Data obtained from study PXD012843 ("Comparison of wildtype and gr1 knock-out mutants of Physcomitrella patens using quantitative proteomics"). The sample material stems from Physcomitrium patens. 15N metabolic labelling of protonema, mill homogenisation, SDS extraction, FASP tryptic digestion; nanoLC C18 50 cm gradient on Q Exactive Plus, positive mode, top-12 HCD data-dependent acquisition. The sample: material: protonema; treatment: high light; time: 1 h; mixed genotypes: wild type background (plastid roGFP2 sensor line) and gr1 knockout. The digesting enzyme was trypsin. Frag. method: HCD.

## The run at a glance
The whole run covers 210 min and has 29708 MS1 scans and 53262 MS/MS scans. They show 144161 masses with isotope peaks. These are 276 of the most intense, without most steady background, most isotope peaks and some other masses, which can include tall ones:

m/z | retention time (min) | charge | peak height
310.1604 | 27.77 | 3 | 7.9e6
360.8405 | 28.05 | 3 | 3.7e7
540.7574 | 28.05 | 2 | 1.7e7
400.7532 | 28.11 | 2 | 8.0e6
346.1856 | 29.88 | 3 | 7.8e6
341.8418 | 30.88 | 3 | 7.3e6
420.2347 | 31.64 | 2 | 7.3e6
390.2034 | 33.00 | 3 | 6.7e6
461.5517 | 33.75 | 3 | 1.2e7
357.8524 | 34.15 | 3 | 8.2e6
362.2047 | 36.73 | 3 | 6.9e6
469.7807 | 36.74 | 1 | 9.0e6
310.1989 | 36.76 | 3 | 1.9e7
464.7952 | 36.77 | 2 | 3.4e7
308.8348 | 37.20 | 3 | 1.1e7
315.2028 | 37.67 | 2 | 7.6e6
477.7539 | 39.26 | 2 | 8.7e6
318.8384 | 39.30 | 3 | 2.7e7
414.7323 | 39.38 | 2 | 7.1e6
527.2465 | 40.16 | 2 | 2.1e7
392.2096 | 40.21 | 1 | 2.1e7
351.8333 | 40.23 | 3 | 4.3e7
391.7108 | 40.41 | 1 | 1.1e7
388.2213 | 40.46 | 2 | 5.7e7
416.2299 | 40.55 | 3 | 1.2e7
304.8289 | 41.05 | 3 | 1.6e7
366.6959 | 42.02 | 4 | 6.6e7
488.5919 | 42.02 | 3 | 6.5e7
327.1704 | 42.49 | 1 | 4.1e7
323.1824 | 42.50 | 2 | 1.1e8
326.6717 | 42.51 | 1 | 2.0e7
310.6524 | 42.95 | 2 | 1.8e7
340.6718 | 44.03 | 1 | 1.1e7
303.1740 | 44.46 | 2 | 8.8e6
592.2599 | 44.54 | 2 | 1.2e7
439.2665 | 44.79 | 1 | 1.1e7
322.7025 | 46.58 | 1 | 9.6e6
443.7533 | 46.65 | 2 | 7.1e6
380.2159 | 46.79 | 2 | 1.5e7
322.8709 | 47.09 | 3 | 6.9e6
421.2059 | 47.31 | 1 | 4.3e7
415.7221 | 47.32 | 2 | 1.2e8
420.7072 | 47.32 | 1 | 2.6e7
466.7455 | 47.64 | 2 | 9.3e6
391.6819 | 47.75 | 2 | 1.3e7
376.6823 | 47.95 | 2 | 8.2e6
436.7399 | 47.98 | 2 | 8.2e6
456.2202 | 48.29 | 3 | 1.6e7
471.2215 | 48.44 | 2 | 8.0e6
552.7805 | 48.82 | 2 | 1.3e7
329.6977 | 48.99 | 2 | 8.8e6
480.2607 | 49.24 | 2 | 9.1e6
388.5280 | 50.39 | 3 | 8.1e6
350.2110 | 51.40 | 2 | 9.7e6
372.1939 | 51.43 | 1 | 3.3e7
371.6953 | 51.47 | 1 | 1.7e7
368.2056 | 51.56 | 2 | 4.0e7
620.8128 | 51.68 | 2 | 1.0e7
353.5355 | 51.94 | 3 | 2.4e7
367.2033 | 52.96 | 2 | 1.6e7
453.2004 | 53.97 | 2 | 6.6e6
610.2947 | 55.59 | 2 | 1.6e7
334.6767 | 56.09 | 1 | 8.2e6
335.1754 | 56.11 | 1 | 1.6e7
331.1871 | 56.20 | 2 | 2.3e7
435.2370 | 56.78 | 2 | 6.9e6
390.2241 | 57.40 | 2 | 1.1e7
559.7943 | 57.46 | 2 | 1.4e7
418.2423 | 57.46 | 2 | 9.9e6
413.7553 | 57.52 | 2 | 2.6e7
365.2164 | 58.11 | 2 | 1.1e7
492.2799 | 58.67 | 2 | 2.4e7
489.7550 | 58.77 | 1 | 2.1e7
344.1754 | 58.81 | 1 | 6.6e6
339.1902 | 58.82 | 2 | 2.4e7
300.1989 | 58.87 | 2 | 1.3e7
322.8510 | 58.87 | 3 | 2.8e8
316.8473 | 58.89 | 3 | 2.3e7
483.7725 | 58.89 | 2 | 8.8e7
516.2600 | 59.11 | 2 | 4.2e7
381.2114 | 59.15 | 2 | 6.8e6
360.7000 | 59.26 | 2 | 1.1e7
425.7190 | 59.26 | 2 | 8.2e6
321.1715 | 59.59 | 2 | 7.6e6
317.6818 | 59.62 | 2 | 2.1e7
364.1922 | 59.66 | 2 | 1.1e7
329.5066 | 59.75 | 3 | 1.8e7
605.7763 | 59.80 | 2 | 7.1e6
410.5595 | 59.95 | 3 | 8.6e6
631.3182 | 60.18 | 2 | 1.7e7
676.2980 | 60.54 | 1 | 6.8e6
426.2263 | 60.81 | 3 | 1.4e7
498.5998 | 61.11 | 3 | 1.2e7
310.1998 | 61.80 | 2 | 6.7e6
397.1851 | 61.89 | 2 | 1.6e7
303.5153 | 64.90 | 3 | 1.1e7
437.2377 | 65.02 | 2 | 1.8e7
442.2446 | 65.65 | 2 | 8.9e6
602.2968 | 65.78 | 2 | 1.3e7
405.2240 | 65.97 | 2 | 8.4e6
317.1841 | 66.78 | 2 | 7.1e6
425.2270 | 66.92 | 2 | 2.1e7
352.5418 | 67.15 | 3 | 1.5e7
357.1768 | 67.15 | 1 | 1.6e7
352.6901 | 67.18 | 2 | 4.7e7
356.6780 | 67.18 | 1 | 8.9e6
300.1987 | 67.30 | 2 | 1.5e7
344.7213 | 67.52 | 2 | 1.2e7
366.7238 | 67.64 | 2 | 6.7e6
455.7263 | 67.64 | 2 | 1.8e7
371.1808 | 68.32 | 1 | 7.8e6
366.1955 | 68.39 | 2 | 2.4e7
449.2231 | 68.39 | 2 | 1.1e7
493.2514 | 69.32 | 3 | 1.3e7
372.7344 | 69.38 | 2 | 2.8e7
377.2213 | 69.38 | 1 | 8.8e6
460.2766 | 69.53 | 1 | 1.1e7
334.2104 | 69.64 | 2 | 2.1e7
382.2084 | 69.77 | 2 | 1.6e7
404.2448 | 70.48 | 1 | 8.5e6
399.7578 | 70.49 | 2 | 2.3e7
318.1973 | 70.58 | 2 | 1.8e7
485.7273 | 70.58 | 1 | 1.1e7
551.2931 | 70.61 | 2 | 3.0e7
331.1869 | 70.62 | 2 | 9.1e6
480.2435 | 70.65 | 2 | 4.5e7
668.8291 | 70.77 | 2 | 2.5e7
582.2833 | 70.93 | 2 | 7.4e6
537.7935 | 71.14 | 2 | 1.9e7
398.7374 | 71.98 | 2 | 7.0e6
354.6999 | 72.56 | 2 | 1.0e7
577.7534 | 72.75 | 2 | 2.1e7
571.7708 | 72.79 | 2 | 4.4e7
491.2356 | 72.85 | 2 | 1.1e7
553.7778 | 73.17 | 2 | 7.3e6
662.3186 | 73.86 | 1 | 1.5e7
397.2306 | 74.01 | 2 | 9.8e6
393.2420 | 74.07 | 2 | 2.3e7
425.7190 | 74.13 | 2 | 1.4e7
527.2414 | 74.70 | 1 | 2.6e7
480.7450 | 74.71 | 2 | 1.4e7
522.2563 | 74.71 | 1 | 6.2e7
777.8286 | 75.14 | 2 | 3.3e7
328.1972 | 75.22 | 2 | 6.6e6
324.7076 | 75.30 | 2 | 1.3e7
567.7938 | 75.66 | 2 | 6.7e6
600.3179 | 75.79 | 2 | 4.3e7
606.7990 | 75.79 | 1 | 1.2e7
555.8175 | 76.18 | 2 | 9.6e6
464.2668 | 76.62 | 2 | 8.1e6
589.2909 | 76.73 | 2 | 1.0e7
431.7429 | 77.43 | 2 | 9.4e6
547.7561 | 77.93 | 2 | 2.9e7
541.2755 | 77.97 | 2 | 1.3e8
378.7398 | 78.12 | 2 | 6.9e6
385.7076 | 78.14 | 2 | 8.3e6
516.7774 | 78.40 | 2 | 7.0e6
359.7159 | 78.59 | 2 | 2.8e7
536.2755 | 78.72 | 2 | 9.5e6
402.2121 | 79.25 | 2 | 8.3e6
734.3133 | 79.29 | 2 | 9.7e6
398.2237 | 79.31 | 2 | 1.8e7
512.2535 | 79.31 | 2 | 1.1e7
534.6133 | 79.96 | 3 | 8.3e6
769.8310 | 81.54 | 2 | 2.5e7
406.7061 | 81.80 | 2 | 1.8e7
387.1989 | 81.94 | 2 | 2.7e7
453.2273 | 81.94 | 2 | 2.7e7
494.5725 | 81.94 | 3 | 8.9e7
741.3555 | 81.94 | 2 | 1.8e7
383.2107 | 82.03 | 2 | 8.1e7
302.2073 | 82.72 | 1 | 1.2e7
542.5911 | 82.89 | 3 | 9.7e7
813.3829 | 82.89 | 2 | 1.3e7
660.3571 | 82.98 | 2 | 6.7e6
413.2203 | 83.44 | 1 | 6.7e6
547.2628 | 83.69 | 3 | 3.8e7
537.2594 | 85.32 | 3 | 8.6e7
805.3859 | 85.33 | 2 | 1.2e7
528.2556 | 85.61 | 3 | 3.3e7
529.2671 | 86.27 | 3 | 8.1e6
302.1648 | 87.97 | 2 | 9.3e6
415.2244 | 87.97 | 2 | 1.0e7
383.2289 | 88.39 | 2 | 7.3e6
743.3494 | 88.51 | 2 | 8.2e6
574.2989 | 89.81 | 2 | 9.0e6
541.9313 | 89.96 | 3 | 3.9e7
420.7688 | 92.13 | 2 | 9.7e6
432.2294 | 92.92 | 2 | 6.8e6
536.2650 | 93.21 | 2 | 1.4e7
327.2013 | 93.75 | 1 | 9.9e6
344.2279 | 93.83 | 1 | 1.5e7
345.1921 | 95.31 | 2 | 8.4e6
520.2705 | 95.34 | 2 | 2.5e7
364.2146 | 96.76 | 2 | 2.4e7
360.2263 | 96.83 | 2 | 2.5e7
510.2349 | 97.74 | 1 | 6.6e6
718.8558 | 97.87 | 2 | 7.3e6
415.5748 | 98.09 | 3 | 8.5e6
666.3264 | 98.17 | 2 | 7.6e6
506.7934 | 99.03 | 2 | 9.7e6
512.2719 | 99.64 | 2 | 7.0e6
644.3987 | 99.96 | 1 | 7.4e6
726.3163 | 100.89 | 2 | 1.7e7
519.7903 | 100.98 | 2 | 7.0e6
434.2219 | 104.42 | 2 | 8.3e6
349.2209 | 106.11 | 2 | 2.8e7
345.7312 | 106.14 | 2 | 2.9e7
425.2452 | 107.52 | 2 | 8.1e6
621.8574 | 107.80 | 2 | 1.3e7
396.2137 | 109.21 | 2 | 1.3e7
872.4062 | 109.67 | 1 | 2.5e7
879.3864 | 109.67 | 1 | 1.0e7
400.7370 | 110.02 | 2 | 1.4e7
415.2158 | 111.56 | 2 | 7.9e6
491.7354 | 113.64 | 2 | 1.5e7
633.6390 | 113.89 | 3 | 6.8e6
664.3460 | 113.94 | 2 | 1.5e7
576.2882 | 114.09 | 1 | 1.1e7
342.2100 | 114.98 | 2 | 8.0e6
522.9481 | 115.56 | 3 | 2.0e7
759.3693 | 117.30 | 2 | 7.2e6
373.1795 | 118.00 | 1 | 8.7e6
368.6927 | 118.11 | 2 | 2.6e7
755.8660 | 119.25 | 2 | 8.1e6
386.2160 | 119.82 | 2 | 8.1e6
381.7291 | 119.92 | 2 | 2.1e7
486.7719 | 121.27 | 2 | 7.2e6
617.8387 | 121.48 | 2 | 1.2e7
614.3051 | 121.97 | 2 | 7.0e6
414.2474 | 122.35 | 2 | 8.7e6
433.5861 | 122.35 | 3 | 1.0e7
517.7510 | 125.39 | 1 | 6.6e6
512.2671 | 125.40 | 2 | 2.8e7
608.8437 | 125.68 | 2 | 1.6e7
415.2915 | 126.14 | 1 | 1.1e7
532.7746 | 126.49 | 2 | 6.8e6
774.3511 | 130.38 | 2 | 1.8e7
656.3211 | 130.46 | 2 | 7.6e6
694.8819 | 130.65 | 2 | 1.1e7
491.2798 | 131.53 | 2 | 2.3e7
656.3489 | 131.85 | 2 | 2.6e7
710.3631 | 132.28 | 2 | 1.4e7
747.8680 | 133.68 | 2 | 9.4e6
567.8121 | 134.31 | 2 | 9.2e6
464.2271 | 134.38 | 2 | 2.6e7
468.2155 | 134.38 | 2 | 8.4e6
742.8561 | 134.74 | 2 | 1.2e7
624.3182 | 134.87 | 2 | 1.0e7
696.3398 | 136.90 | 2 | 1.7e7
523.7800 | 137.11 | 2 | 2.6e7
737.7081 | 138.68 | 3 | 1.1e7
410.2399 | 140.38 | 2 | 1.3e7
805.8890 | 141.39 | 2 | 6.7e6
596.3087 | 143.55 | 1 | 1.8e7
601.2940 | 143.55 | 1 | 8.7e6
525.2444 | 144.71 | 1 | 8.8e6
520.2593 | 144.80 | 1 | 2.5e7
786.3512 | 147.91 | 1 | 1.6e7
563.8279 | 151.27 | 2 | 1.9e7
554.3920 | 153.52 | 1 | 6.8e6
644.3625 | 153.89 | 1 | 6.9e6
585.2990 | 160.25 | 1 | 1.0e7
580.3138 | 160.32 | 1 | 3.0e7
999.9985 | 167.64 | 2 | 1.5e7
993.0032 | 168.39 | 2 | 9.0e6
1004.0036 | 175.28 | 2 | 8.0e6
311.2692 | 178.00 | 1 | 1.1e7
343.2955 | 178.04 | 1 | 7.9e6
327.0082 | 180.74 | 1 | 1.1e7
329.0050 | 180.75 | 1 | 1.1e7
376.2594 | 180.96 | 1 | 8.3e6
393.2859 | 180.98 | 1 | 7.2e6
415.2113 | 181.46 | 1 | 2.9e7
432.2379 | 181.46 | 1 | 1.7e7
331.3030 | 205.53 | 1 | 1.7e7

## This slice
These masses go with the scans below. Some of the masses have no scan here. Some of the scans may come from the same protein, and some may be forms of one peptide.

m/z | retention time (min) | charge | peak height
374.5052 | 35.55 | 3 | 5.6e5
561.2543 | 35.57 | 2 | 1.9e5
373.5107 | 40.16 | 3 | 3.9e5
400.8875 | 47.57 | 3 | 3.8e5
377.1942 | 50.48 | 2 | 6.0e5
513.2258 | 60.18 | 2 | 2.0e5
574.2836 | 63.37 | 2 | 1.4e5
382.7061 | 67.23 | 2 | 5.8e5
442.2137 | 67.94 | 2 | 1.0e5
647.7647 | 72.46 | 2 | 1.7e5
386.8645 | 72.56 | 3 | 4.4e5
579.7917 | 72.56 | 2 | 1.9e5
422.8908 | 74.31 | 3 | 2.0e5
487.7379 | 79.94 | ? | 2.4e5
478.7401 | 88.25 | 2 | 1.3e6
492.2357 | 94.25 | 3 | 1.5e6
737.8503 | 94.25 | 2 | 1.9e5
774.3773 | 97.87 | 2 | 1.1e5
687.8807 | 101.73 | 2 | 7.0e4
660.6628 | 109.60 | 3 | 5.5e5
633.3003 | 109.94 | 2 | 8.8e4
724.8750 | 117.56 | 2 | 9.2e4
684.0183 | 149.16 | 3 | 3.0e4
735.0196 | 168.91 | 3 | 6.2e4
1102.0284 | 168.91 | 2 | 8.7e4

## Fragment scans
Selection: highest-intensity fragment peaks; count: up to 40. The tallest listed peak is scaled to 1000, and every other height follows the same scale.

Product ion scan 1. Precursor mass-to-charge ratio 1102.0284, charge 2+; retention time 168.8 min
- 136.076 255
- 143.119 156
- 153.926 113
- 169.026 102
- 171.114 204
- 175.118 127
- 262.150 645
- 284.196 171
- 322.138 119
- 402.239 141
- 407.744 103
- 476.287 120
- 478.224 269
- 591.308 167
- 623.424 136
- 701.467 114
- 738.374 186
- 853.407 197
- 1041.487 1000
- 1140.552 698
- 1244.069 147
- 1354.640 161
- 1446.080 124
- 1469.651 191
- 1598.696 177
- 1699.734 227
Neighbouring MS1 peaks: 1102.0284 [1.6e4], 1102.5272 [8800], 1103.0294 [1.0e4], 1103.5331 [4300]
Identified fragments: {"136.08": "Y immonium", "143.12": "a2", "171.11": "b2", "175.12": "y1", "262.15": "y2", "284.20": "b3", "322.14": "int GYT", "478.22": "y4", "591.31": "y5", "738.37": "y6", "853.41": "y7", "1041.49": "y9", "1140.55": "y10", "1354.64": "y12", "1469.65": "y13", "1598.70": "y14", "1699.73": "y15"}
Possible sequences:
#1 GILGYTEDDVVSTDFITDSR (0.99)

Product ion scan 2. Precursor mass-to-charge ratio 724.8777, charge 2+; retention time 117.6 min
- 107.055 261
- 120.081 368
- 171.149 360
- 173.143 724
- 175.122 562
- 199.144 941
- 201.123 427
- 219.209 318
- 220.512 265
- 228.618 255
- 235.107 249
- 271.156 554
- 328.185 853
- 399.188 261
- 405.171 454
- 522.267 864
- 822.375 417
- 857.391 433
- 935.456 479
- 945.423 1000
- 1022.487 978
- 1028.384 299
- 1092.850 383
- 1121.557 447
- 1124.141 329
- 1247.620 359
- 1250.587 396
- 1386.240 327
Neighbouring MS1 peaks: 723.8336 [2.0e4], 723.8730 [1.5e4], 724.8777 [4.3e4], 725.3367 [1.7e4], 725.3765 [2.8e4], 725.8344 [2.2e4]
Identified fragments: {"171.15": "a2", "175.12": "y1", "199.14": "b2", "201.12": "int SL", "328.19": "b3", "522.27": "y4", "822.38": "y7", "935.46": "y8", "1022.49": "y9", "1121.56": "y10", "1250.59": "y11"}
Possible sequences:
#1 VVEVSLANDPYSR (0.90)

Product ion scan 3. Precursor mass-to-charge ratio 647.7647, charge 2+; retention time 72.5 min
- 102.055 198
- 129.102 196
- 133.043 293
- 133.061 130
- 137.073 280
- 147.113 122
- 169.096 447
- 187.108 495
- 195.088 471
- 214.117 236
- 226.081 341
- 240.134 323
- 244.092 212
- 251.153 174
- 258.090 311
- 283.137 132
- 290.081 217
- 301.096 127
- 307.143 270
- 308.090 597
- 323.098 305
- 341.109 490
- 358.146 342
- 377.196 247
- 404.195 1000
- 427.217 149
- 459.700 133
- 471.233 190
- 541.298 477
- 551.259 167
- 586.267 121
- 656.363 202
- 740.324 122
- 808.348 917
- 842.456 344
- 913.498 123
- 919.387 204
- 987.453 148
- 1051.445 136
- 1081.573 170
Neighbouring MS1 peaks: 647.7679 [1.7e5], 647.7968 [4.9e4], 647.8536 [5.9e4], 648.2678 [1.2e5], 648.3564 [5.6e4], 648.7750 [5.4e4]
Identified fragments: {"102.06": "a1", "129.10": "y1-H2O", "133.04": "C(cam) immonium", "147.11": "y1", "226.08": "b2-H2O", "244.09": "b2", "307.14": "y2", "341.11": "b3-H2O", "404.20": "y3", "551.26": "y4", "808.35": "y6", "919.39": "y7-NH3", "1051.45": "y8"}
Possible sequences:
#1 ENDQPC(cam)FPC(cam)K (0.99)

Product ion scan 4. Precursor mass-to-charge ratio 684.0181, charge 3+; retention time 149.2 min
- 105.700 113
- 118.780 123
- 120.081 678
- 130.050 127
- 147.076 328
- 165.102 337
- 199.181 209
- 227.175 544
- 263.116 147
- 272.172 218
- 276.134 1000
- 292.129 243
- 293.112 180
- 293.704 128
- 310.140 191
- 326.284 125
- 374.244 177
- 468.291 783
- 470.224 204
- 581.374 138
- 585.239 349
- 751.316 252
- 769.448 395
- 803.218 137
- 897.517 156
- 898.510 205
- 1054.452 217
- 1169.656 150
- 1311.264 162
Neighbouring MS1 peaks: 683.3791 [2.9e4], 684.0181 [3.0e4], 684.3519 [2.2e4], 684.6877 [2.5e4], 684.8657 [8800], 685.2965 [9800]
Identified fragments: {"120.08": "F immonium", "272.17": "y2", "468.29": "y4", "470.22": "b9^2+", "581.37": "y5", "585.24": "b5", "751.32": "b7-H2O", "769.45": "y7", "897.52": "y8", "1054.45": "b10"}
Possible sequences:
#1 HDQGFPSIGDVQSTIPVPR (0.90)

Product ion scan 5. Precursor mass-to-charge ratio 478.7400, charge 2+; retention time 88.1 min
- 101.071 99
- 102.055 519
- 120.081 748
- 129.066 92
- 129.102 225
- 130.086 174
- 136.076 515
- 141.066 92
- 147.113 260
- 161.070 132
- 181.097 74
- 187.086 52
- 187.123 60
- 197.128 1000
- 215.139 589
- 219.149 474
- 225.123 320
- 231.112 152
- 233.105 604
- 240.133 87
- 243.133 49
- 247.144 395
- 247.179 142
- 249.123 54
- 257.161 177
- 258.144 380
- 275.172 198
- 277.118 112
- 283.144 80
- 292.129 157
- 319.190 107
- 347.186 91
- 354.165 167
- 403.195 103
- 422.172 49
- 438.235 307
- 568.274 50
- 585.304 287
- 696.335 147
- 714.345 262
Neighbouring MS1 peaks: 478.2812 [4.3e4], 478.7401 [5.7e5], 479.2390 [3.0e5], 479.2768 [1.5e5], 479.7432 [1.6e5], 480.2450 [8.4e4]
Identified fragments: {"101.07": "Q immonium", "102.06": "a1", "120.08": "F immonium", "129.10": "y1-H2O", "130.09": "y1-NH3", "136.08": "Y immonium", "147.11": "y1", "215.14": "a2", "225.12": "b2-H2O", "243.13": "b2", "249.12": "int EF-CO", "257.16": "y2-H2O", "258.14": "y2-NH3", "275.17": "y2", "277.12": "int EF", "292.13": "int YQ", "354.17": "b3-H2O", "438.24": "y3", "568.27": "y4-NH3", "585.30": "y4", "696.34": "y5-H2O", "714.35": "y5"}
Possible sequences:
#1 ELEFYQK (0.99)

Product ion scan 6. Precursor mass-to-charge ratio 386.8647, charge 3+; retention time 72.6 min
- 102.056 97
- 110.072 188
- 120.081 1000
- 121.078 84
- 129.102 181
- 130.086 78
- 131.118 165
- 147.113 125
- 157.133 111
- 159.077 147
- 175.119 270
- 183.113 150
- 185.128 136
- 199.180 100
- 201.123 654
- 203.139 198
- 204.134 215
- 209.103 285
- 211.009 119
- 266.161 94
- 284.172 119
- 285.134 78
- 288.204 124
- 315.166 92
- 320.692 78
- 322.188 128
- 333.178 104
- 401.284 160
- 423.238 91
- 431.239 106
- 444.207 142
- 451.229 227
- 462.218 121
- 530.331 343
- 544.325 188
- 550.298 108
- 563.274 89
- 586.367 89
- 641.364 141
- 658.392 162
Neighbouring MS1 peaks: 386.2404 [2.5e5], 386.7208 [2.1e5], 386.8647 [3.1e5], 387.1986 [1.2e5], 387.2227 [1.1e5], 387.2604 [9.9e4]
Identified fragments: {"102.06": "E immonium", "110.07": "H immonium", "120.08": "F immonium", "129.10": "y1-H2O", "130.09": "y1-NH3", "147.11": "y1", "204.13": "y2", "209.10": "b2", "315.17": "y3-H2O", "322.19": "b3", "333.18": "y3", "423.24": "a4", "444.21": "y4-H2O", "451.23": "b4", "462.22": "y4", "550.30": "b5"}
Possible sequences:
#1 AHLEVFEEGK (0.99)

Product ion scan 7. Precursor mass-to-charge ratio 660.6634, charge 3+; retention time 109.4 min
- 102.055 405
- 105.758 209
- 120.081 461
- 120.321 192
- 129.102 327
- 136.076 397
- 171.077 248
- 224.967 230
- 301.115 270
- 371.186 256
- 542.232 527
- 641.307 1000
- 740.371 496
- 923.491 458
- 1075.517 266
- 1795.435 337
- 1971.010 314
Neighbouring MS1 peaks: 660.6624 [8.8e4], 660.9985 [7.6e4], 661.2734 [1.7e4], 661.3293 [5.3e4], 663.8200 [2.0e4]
Identified fragments: {"102.06": "E immonium", "120.08": "F immonium", "129.10": "y1-H2O", "542.23": "b5", "641.31": "b6", "740.37": "b7", "923.49": "y8"}
Possible sequences:
#1 HGAEFVVESTGVFTDKEK (0.60)
#2 something unlisted (0.40)

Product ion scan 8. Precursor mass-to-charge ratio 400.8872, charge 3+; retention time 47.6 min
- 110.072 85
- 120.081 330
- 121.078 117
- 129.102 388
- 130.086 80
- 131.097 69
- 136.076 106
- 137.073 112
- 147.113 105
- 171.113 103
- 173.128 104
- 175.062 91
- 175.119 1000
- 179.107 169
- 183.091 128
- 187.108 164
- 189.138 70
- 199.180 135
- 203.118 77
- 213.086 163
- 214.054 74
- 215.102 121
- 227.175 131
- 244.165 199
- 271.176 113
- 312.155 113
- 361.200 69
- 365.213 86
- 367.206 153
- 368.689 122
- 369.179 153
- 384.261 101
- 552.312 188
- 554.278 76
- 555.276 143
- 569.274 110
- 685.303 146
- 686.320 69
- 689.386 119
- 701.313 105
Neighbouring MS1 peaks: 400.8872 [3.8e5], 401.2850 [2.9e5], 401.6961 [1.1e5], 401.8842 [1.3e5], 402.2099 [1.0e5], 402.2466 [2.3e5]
Identified fragments: {"129.10": "y1-H2O", "130.09": "y1-NH3", "147.11": "y1", "171.11": "a2", "244.17": "y2", "367.21": "y10^3+", "689.39": "y6"}
Possible sequences:
#1 TPDVVDTTKPK (0.75)
#2 something unlisted (0.25)

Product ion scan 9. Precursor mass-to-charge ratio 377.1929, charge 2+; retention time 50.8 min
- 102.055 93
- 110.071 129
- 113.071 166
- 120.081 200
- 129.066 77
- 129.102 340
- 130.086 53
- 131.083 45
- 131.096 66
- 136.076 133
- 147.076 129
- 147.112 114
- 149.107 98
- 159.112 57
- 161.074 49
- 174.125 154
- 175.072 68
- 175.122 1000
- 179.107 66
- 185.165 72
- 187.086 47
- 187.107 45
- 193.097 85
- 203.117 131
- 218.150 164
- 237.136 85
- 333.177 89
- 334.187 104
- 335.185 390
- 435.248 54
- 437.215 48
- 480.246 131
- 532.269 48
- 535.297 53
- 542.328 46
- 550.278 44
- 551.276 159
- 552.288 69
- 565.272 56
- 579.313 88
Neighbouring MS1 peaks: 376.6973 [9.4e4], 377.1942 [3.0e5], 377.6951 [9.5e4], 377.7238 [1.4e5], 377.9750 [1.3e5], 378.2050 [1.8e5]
Identified fragments: {"120.08": "F immonium", "129.10": "y1-H2O", "130.09": "y1-NH3", "147.08": "a2", "147.11": "y1", "175.07": "b2", "218.15": "y2", "333.18": "y3", "480.25": "y4", "579.31": "y5"}
Possible sequences:
#1 SSVFDAK (0.99)

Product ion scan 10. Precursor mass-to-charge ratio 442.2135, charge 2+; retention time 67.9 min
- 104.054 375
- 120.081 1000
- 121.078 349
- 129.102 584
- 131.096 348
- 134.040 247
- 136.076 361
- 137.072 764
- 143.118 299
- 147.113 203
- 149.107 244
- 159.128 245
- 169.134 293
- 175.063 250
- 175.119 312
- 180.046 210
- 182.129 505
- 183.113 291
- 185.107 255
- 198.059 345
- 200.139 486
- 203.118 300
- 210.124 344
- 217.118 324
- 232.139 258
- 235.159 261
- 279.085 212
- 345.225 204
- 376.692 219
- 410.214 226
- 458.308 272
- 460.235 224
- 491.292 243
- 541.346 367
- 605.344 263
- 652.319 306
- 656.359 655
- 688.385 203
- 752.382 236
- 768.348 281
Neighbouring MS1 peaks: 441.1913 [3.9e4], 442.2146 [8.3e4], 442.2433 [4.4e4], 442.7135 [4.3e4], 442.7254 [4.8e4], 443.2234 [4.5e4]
Identified fragments: {"104.05": "M immonium", "175.12": "y1", "232.14": "y2", "279.09": "b2", "345.23": "y3", "376.69": "y6^2+", "410.21": "precursor-CH4SO^2+", "458.31": "y4", "541.35": "y5-CH4SO", "605.34": "y5", "688.39": "y6-CH4SO", "752.38": "y6"}
Possible sequences:
#1 MM(ox)M(ox)LIGR (0.95)

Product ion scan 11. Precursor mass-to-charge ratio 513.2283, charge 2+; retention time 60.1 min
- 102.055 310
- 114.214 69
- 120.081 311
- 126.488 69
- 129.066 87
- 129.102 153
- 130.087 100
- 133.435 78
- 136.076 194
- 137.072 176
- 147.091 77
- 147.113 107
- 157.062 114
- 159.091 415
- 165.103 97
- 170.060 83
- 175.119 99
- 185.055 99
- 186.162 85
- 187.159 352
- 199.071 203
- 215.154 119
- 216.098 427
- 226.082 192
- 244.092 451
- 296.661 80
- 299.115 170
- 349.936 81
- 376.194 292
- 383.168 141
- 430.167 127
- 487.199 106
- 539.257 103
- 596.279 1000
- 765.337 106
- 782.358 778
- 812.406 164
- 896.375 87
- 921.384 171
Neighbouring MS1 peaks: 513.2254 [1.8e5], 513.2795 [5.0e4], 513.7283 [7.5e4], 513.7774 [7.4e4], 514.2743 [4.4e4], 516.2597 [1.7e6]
Identified fragments: {"102.06": "E immonium", "136.08": "Y immonium", "159.09": "W immonium", "175.12": "y1", "216.10": "a2", "226.08": "b2-H2O", "244.09": "b2", "376.19": "y3", "383.17": "y6-NH3^2+", "430.17": "b3", "487.20": "b4", "539.26": "y4", "596.28": "y5", "765.34": "y6-NH3", "782.36": "y6"}
Possible sequences:
#1 NEWGYSNR (0.99)

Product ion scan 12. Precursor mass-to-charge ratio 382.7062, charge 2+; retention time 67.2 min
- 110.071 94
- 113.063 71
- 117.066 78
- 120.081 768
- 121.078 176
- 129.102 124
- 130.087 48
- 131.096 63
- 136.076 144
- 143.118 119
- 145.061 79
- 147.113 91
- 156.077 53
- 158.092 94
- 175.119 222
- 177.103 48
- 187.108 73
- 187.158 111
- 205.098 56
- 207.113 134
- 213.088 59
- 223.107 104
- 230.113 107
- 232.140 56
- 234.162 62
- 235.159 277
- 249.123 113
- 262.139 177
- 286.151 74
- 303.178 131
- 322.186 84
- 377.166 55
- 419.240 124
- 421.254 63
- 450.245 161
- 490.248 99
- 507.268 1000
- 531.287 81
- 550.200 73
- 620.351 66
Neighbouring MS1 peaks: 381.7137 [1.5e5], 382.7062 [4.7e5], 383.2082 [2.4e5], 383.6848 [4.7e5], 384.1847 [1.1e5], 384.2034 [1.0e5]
Identified fragments: {"117.07": "a2", "120.08": "F immonium", "145.06": "b2", "158.09": "y1-NH3", "175.12": "y1", "177.10": "int GF-CO", "205.10": "int GF", "232.14": "y2", "286.15": "y3-NH3", "303.18": "y3", "450.25": "y4", "507.27": "y5", "620.35": "y6"}
Possible sequences:
#1 SGIGFAGR (0.99)

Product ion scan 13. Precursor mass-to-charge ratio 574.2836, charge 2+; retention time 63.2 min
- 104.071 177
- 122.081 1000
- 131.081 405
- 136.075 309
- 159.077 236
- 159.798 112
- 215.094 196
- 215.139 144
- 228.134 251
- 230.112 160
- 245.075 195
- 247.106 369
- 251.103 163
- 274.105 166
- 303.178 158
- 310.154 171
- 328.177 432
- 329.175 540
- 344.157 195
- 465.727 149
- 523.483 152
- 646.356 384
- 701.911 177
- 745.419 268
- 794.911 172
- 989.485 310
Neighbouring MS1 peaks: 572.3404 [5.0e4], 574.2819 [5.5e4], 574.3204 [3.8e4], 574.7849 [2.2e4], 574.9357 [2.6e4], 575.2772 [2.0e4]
Identified fragments: {"131.08": "a2", "159.08": "b2", "274.11": "b3", "303.18": "y2", "646.36": "y5", "745.42": "y6", "989.49": "y8"}
Possible sequences:
#1 SADEVTLEQR (0.99)

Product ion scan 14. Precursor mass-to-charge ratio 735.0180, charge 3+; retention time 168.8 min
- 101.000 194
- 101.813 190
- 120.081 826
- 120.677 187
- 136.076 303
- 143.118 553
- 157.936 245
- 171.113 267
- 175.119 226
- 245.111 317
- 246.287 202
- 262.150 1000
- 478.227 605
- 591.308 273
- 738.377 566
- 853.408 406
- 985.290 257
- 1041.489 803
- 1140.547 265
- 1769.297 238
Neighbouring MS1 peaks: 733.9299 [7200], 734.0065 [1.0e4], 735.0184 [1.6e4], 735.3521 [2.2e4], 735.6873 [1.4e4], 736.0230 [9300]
Same neutral mass as scan 1, at another charge and at about the same time. Recurring here: scan 1's y1, y2, y4, y5, y6, y7, y9 and y10.
Identified fragments: {"120.08": "F immonium", "136.08": "Y immonium", "143.12": "a2", "171.11": "b2", "175.12": "y1", "262.15": "y2", "478.23": "y4", "591.31": "y5", "738.38": "y6", "853.41": "y7", "1041.49": "y9", "1140.55": "y10"}
Possible sequences:
#1 GILGYTEDDVVSTDFITDSR (0.90)

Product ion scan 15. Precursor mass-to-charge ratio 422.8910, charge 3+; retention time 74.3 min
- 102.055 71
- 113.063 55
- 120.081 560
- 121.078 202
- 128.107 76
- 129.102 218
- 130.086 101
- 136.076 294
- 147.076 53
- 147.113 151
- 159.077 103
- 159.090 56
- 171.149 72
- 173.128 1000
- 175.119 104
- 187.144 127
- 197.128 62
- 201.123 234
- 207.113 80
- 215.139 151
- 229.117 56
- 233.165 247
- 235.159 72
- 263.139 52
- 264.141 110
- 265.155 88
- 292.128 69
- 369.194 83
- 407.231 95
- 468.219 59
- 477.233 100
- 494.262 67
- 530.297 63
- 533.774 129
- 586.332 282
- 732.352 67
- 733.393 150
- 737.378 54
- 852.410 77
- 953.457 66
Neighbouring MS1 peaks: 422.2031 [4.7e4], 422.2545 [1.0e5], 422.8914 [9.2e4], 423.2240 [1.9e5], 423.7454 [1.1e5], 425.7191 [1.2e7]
Identified fragments: {"129.10": "y1-H2O", "130.09": "y1-NH3", "136.08": "Y immonium", "147.08": "y2-NH3^2+", "147.11": "y1", "173.13": "a2", "187.14": "int LT-CO", "197.13": "int LT-H2O", "201.12": "b2", "215.14": "int LT", "369.19": "y6^2+", "407.23": "y3", "477.23": "y8^2+", "494.26": "y4", "533.77": "y9^2+", "737.38": "y6", "852.41": "y7", "953.46": "y8"}
Possible sequences:
#1 SLLTDDKSPYK (0.99)

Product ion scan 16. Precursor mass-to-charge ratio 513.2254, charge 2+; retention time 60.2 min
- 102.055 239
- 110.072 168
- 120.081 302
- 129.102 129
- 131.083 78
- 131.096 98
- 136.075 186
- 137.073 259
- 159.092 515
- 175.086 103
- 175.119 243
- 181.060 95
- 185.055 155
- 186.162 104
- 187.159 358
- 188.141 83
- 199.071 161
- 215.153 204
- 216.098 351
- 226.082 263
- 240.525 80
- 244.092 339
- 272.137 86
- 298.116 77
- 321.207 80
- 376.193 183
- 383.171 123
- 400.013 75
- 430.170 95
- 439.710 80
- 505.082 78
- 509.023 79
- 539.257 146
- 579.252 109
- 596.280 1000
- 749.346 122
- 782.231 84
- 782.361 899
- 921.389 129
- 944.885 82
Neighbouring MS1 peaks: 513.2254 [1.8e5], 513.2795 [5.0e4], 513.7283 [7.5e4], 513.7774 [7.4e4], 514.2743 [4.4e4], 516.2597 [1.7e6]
The same precursor as scan 11 and at about the same time. Shared peaks include that scan's b2, b3, y1, y3, y4, y5 and y6.
Identified fragments: {"102.06": "E immonium", "136.08": "Y immonium", "159.09": "W immonium", "175.12": "y1", "216.10": "a2", "226.08": "b2-H2O", "244.09": "b2", "272.14": "y2-NH3", "376.19": "y3", "383.17": "y6-NH3^2+", "430.17": "b3", "539.26": "y4", "579.25": "y5-NH3", "596.28": "y5", "782.36": "y6"}
Possible sequences:
#1 NEWGYSNR (0.99)

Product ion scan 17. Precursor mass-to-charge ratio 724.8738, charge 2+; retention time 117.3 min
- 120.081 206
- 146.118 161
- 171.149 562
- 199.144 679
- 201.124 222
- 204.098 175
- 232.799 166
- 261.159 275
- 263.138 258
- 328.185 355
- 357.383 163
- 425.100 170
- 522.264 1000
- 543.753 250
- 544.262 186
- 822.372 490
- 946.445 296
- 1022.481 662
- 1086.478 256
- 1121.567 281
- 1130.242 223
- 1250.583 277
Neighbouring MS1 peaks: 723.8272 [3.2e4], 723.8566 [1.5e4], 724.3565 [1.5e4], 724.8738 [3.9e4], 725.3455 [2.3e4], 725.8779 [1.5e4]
Same precursor as scan 2 and at about the same time. Recurring here: that scan's b2, b3, y4, y7, y9, y10 and y11.
Identified fragments: {"171.15": "a2", "199.14": "b2", "201.12": "int SL", "328.19": "b3", "522.26": "y4", "822.37": "y7", "1022.48": "y9", "1121.57": "y10", "1250.58": "y11"}
Possible sequences:
#1 VVEVSLANDPYSR (0.90)

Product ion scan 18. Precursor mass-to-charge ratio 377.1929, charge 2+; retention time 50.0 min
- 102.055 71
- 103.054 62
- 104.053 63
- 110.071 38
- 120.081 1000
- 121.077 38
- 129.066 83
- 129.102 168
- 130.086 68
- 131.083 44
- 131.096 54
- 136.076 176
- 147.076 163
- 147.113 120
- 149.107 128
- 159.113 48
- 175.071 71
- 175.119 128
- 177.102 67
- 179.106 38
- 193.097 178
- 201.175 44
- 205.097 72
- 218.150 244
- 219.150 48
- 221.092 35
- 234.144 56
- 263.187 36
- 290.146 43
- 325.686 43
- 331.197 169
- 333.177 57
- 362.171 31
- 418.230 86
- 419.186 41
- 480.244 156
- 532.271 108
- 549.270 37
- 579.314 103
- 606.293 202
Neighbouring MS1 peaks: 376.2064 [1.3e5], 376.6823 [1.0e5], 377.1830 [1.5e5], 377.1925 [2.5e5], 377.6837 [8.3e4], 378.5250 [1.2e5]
The same precursor as scan 9. Recurring here: scan 9's b2, y1, y2, y3, y4 and y5.
Identified fragments: {"120.08": "F immonium", "129.10": "y1-H2O", "130.09": "y1-NH3", "147.08": "a2", "147.11": "y1", "175.07": "b2", "218.15": "y2", "333.18": "y3", "362.17": "int VFD", "480.24": "y4", "579.31": "y5"}
Possible sequences:
#1 SSVFDAK (0.99)
Likely interfering peptide: FGMSPSK [z=2] - b2 205.10, y2 234.14, y3 331.20, y4 418.23, y5 549.27, y6 606.29

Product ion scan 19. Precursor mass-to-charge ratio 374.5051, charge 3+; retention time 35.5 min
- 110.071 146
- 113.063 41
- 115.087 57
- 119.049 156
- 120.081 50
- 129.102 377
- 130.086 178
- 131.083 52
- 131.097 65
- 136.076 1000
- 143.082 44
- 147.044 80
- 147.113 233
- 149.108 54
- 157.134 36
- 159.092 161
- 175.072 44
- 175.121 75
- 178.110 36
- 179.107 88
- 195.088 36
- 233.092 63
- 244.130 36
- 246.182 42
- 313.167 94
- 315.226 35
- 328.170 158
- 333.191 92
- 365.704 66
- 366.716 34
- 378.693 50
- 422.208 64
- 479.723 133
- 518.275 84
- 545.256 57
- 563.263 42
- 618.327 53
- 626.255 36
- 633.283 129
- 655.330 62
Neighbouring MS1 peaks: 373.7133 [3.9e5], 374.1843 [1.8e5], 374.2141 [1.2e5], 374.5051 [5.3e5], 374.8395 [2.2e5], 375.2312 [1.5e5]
Identified fragments: {"110.07": "H immonium", "129.10": "y1-H2O", "130.09": "y1-NH3", "136.08": "Y immonium", "147.11": "y1", "159.09": "W immonium", "195.09": "int HG", "328.17": "y5^2+", "333.19": "y2", "378.69": "y6^2+", "422.21": "y7^2+", "479.72": "y8^2+", "518.28": "y4", "655.33": "y5"}
Possible sequences:
#1 YDSTHGQWK (0.99)

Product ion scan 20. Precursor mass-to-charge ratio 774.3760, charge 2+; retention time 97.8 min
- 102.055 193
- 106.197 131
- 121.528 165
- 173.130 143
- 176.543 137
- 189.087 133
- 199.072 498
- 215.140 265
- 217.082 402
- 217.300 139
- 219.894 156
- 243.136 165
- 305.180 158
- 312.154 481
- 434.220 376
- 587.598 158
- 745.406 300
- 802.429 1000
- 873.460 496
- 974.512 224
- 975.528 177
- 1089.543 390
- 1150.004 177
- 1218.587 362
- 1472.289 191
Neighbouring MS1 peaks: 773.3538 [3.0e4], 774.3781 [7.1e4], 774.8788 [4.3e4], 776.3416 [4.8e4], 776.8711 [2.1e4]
Identified fragments: {"102.06": "a1", "189.09": "a2", "199.07": "b2-H2O", "215.14": "int TI", "217.08": "b2", "305.18": "y3", "312.15": "b3-H2O", "434.22": "y4", "745.41": "y7", "802.43": "y8", "873.46": "y9", "974.51": "y10", "1089.54": "y11", "1218.59": "y12"}
Possible sequences:
#1 ESIEDTAGPTIESAK (0.99)

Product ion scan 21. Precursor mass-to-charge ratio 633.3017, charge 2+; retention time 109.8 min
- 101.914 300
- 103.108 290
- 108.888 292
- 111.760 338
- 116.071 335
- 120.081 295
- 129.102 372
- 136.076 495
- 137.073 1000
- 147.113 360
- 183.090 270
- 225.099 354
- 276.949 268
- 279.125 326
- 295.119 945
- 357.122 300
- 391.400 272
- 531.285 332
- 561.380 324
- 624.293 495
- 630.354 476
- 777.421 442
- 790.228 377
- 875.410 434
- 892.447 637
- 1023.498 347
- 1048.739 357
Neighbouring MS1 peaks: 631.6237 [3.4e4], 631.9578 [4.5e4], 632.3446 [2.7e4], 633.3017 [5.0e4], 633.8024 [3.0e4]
Identified fragments: {"120.08": "F immonium", "225.10": "b2-H2O", "357.12": "b3-NH3", "531.29": "y4", "624.29": "precursor-H2O^2+", "630.35": "y5", "777.42": "y6", "892.45": "y7"}
Possible sequences:
#1 QNMDFVEQVR (0.99)

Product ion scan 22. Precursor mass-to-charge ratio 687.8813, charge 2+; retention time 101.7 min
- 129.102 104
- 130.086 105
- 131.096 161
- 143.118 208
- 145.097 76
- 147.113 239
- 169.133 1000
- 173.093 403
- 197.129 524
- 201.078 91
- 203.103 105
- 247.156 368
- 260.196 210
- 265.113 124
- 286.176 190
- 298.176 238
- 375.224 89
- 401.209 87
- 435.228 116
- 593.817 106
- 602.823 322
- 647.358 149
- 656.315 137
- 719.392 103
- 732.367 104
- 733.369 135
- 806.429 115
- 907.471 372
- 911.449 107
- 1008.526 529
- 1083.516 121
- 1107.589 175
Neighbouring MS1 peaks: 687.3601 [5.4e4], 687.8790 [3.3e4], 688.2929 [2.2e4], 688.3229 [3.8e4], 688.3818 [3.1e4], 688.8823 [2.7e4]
Identified fragments: {"129.10": "y1-H2O", "130.09": "y1-NH3", "143.12": "a2", "147.11": "y1", "260.20": "y2", "298.18": "int PVT", "375.22": "y3", "593.82": "y12-H2O^2+", "602.82": "y12^2+", "719.39": "y7", "806.43": "y8", "907.47": "y9", "1008.53": "y10", "1107.59": "y11"}
Possible sequences:
#1 AVPVTTSGSSIDIK (0.99)

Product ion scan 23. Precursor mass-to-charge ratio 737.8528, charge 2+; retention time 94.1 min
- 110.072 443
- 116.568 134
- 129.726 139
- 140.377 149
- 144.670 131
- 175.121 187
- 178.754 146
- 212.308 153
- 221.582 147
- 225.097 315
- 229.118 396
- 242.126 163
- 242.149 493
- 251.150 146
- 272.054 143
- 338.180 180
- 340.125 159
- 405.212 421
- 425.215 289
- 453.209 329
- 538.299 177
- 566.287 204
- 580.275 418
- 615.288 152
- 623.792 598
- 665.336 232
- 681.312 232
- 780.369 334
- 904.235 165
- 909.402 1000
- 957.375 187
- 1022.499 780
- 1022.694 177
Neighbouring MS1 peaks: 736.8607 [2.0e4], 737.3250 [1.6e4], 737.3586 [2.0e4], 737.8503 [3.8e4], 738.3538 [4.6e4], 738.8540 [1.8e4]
Identified fragments: {"110.07": "H immonium", "175.12": "y1", "225.10": "int SH", "229.12": "b2", "251.15": "int HL", "338.18": "int SHL", "340.13": "int DSH", "425.22": "a4", "453.21": "b4", "538.30": "a5", "566.29": "b5", "580.28": "y10^2+", "615.29": "y11-NH3^2+", "623.79": "y11^2+", "665.34": "y6", "681.31": "y12^2+", "780.37": "y7", "909.40": "y8", "1022.50": "y9"}
Possible sequences:
#1 LDSHLEDQFASGR (0.99)

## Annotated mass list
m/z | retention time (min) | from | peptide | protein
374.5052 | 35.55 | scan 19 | YDSTHGQWK | Glyceraldehyde-3-phosphate dehydrogenase (A9RDK9)
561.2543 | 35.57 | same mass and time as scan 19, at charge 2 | YDSTHGQWK | Glyceraldehyde-3-phosphate dehydrogenase (A9RDK9)
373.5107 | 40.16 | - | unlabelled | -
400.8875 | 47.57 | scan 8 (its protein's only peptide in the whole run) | TPDVVDTTKPK (uncertain) | leucine--tRNA ligase (A0A2K1KBL9), if the peptide is right (rests on one peptide)
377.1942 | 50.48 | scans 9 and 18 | SSVFDAK | Glyceraldehyde-3-phosphate dehydrogenase (A9RDK9)
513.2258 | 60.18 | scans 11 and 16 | NEWGYSNR | Glyceraldehyde-3-phosphate dehydrogenase (A9RDK9)
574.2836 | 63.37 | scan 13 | SADEVTLEQR | Pullulanase (A0A2K1JMC4)
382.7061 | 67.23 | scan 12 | SGIGFAGR | Uncharacterized protein (A9TY07)
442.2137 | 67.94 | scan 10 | MM(ox)M(ox)LIGR | Uncharacterized protein (A9TY07)
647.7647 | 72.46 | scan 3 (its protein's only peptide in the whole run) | ENDQPC(cam)FPC(cam)K | Protein SPA, chloroplastic (A0A2K1IA21) (rests on one peptide)
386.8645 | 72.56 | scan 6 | AHLEVFEEGK | Phosphoadenosine phosphosulphate reductase domain-containing protein (A0A2K1L8K8)
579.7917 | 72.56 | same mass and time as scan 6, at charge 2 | AHLEVFEEGK | Phosphoadenosine phosphosulphate reductase domain-containing protein (A0A2K1L8K8)
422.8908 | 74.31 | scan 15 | SLLTDDKSPYK | Rhodanese domain-containing protein (A9TJL4)
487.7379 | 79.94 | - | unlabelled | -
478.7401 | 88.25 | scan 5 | ELEFYQK | 40S ribosomal protein S8 (A9T469)
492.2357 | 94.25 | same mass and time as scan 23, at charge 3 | LDSHLEDQFASGR | a variant or close relative of 40S ribosomal protein S8 (A9T469)
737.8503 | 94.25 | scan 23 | LDSHLEDQFASGR | a variant or close relative of 40S ribosomal protein S8 (A9T469)
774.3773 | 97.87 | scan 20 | ESIEDTAGPTIESAK | Large ribosomal subunit protein uL18c (A0A2K1JTI0)
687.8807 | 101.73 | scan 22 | AVPVTTSGSSIDIK | Phosphoadenosine phosphosulphate reductase domain-containing protein (A0A2K1L8K8)
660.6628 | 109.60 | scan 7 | HGAEFVVESTGVFTDKEK (uncertain) | Glyceraldehyde-3-phosphate dehydrogenase (A9RDK9), if the peptide is right
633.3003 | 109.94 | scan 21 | QNMDFVEQVR | Rhodanese domain-containing protein (A9TJL4)
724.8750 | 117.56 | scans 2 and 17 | VVEVSLANDPYSR | Pullulanase (A0A2K1JMC4)
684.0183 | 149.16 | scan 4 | HDQGFPSIGDVQSTIPVPR | Phosphoadenosine phosphosulphate reductase domain-containing protein (A0A2K1L8K8)
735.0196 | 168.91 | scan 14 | GILGYTEDDVVSTDFITDSR | Glyceraldehyde-3-phosphate dehydrogenase (A9RDK9)
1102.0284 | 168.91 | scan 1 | GILGYTEDDVVSTDFITDSR | Glyceraldehyde-3-phosphate dehydrogenase (A9RDK9)

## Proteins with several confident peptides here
- Scans 1, 9, 11, 14, 16, 18 and 19: 4 peptides of Glyceraldehyde-3-phosphate dehydrogenase (LOC112295454, A9RDK9). These scans cover residues 52-60, 276-302 and 320-327 of its 342 residues. Scan 7 may belong here too.
- Scans 2, 13 and 17: 2 peptides of Pullulanase (LOC112290645, A0A2K1JMC4). These scans cover residues 397-409 and 849-858 of its 1079 residues.
- Scans 4, 6 and 22: 3 peptides of Phosphoadenosine phosphosulphate reductase domain-containing protein (PHYPA_000804, A0A2K1L8K8). These scans cover residues 125-138, 291-300 and 330-348 of its 384 residues.
- Scans 5 and 23: 2 peptides of 40S ribosomal protein S8 (LOC112275267, A9T469) or of its close relatives.
- Scans 10 and 12: 2 peptides of Uncharacterized protein (LOC112275033, A9TY07). These scans cover residues 100-106 and 192-199 of its 306 residues.
- Scans 15 and 21: 2 peptides of Rhodanese domain-containing protein (PHYPA_013291, A9TJL4). These scans cover residues 85-95 and 151-160 of its 256 residues.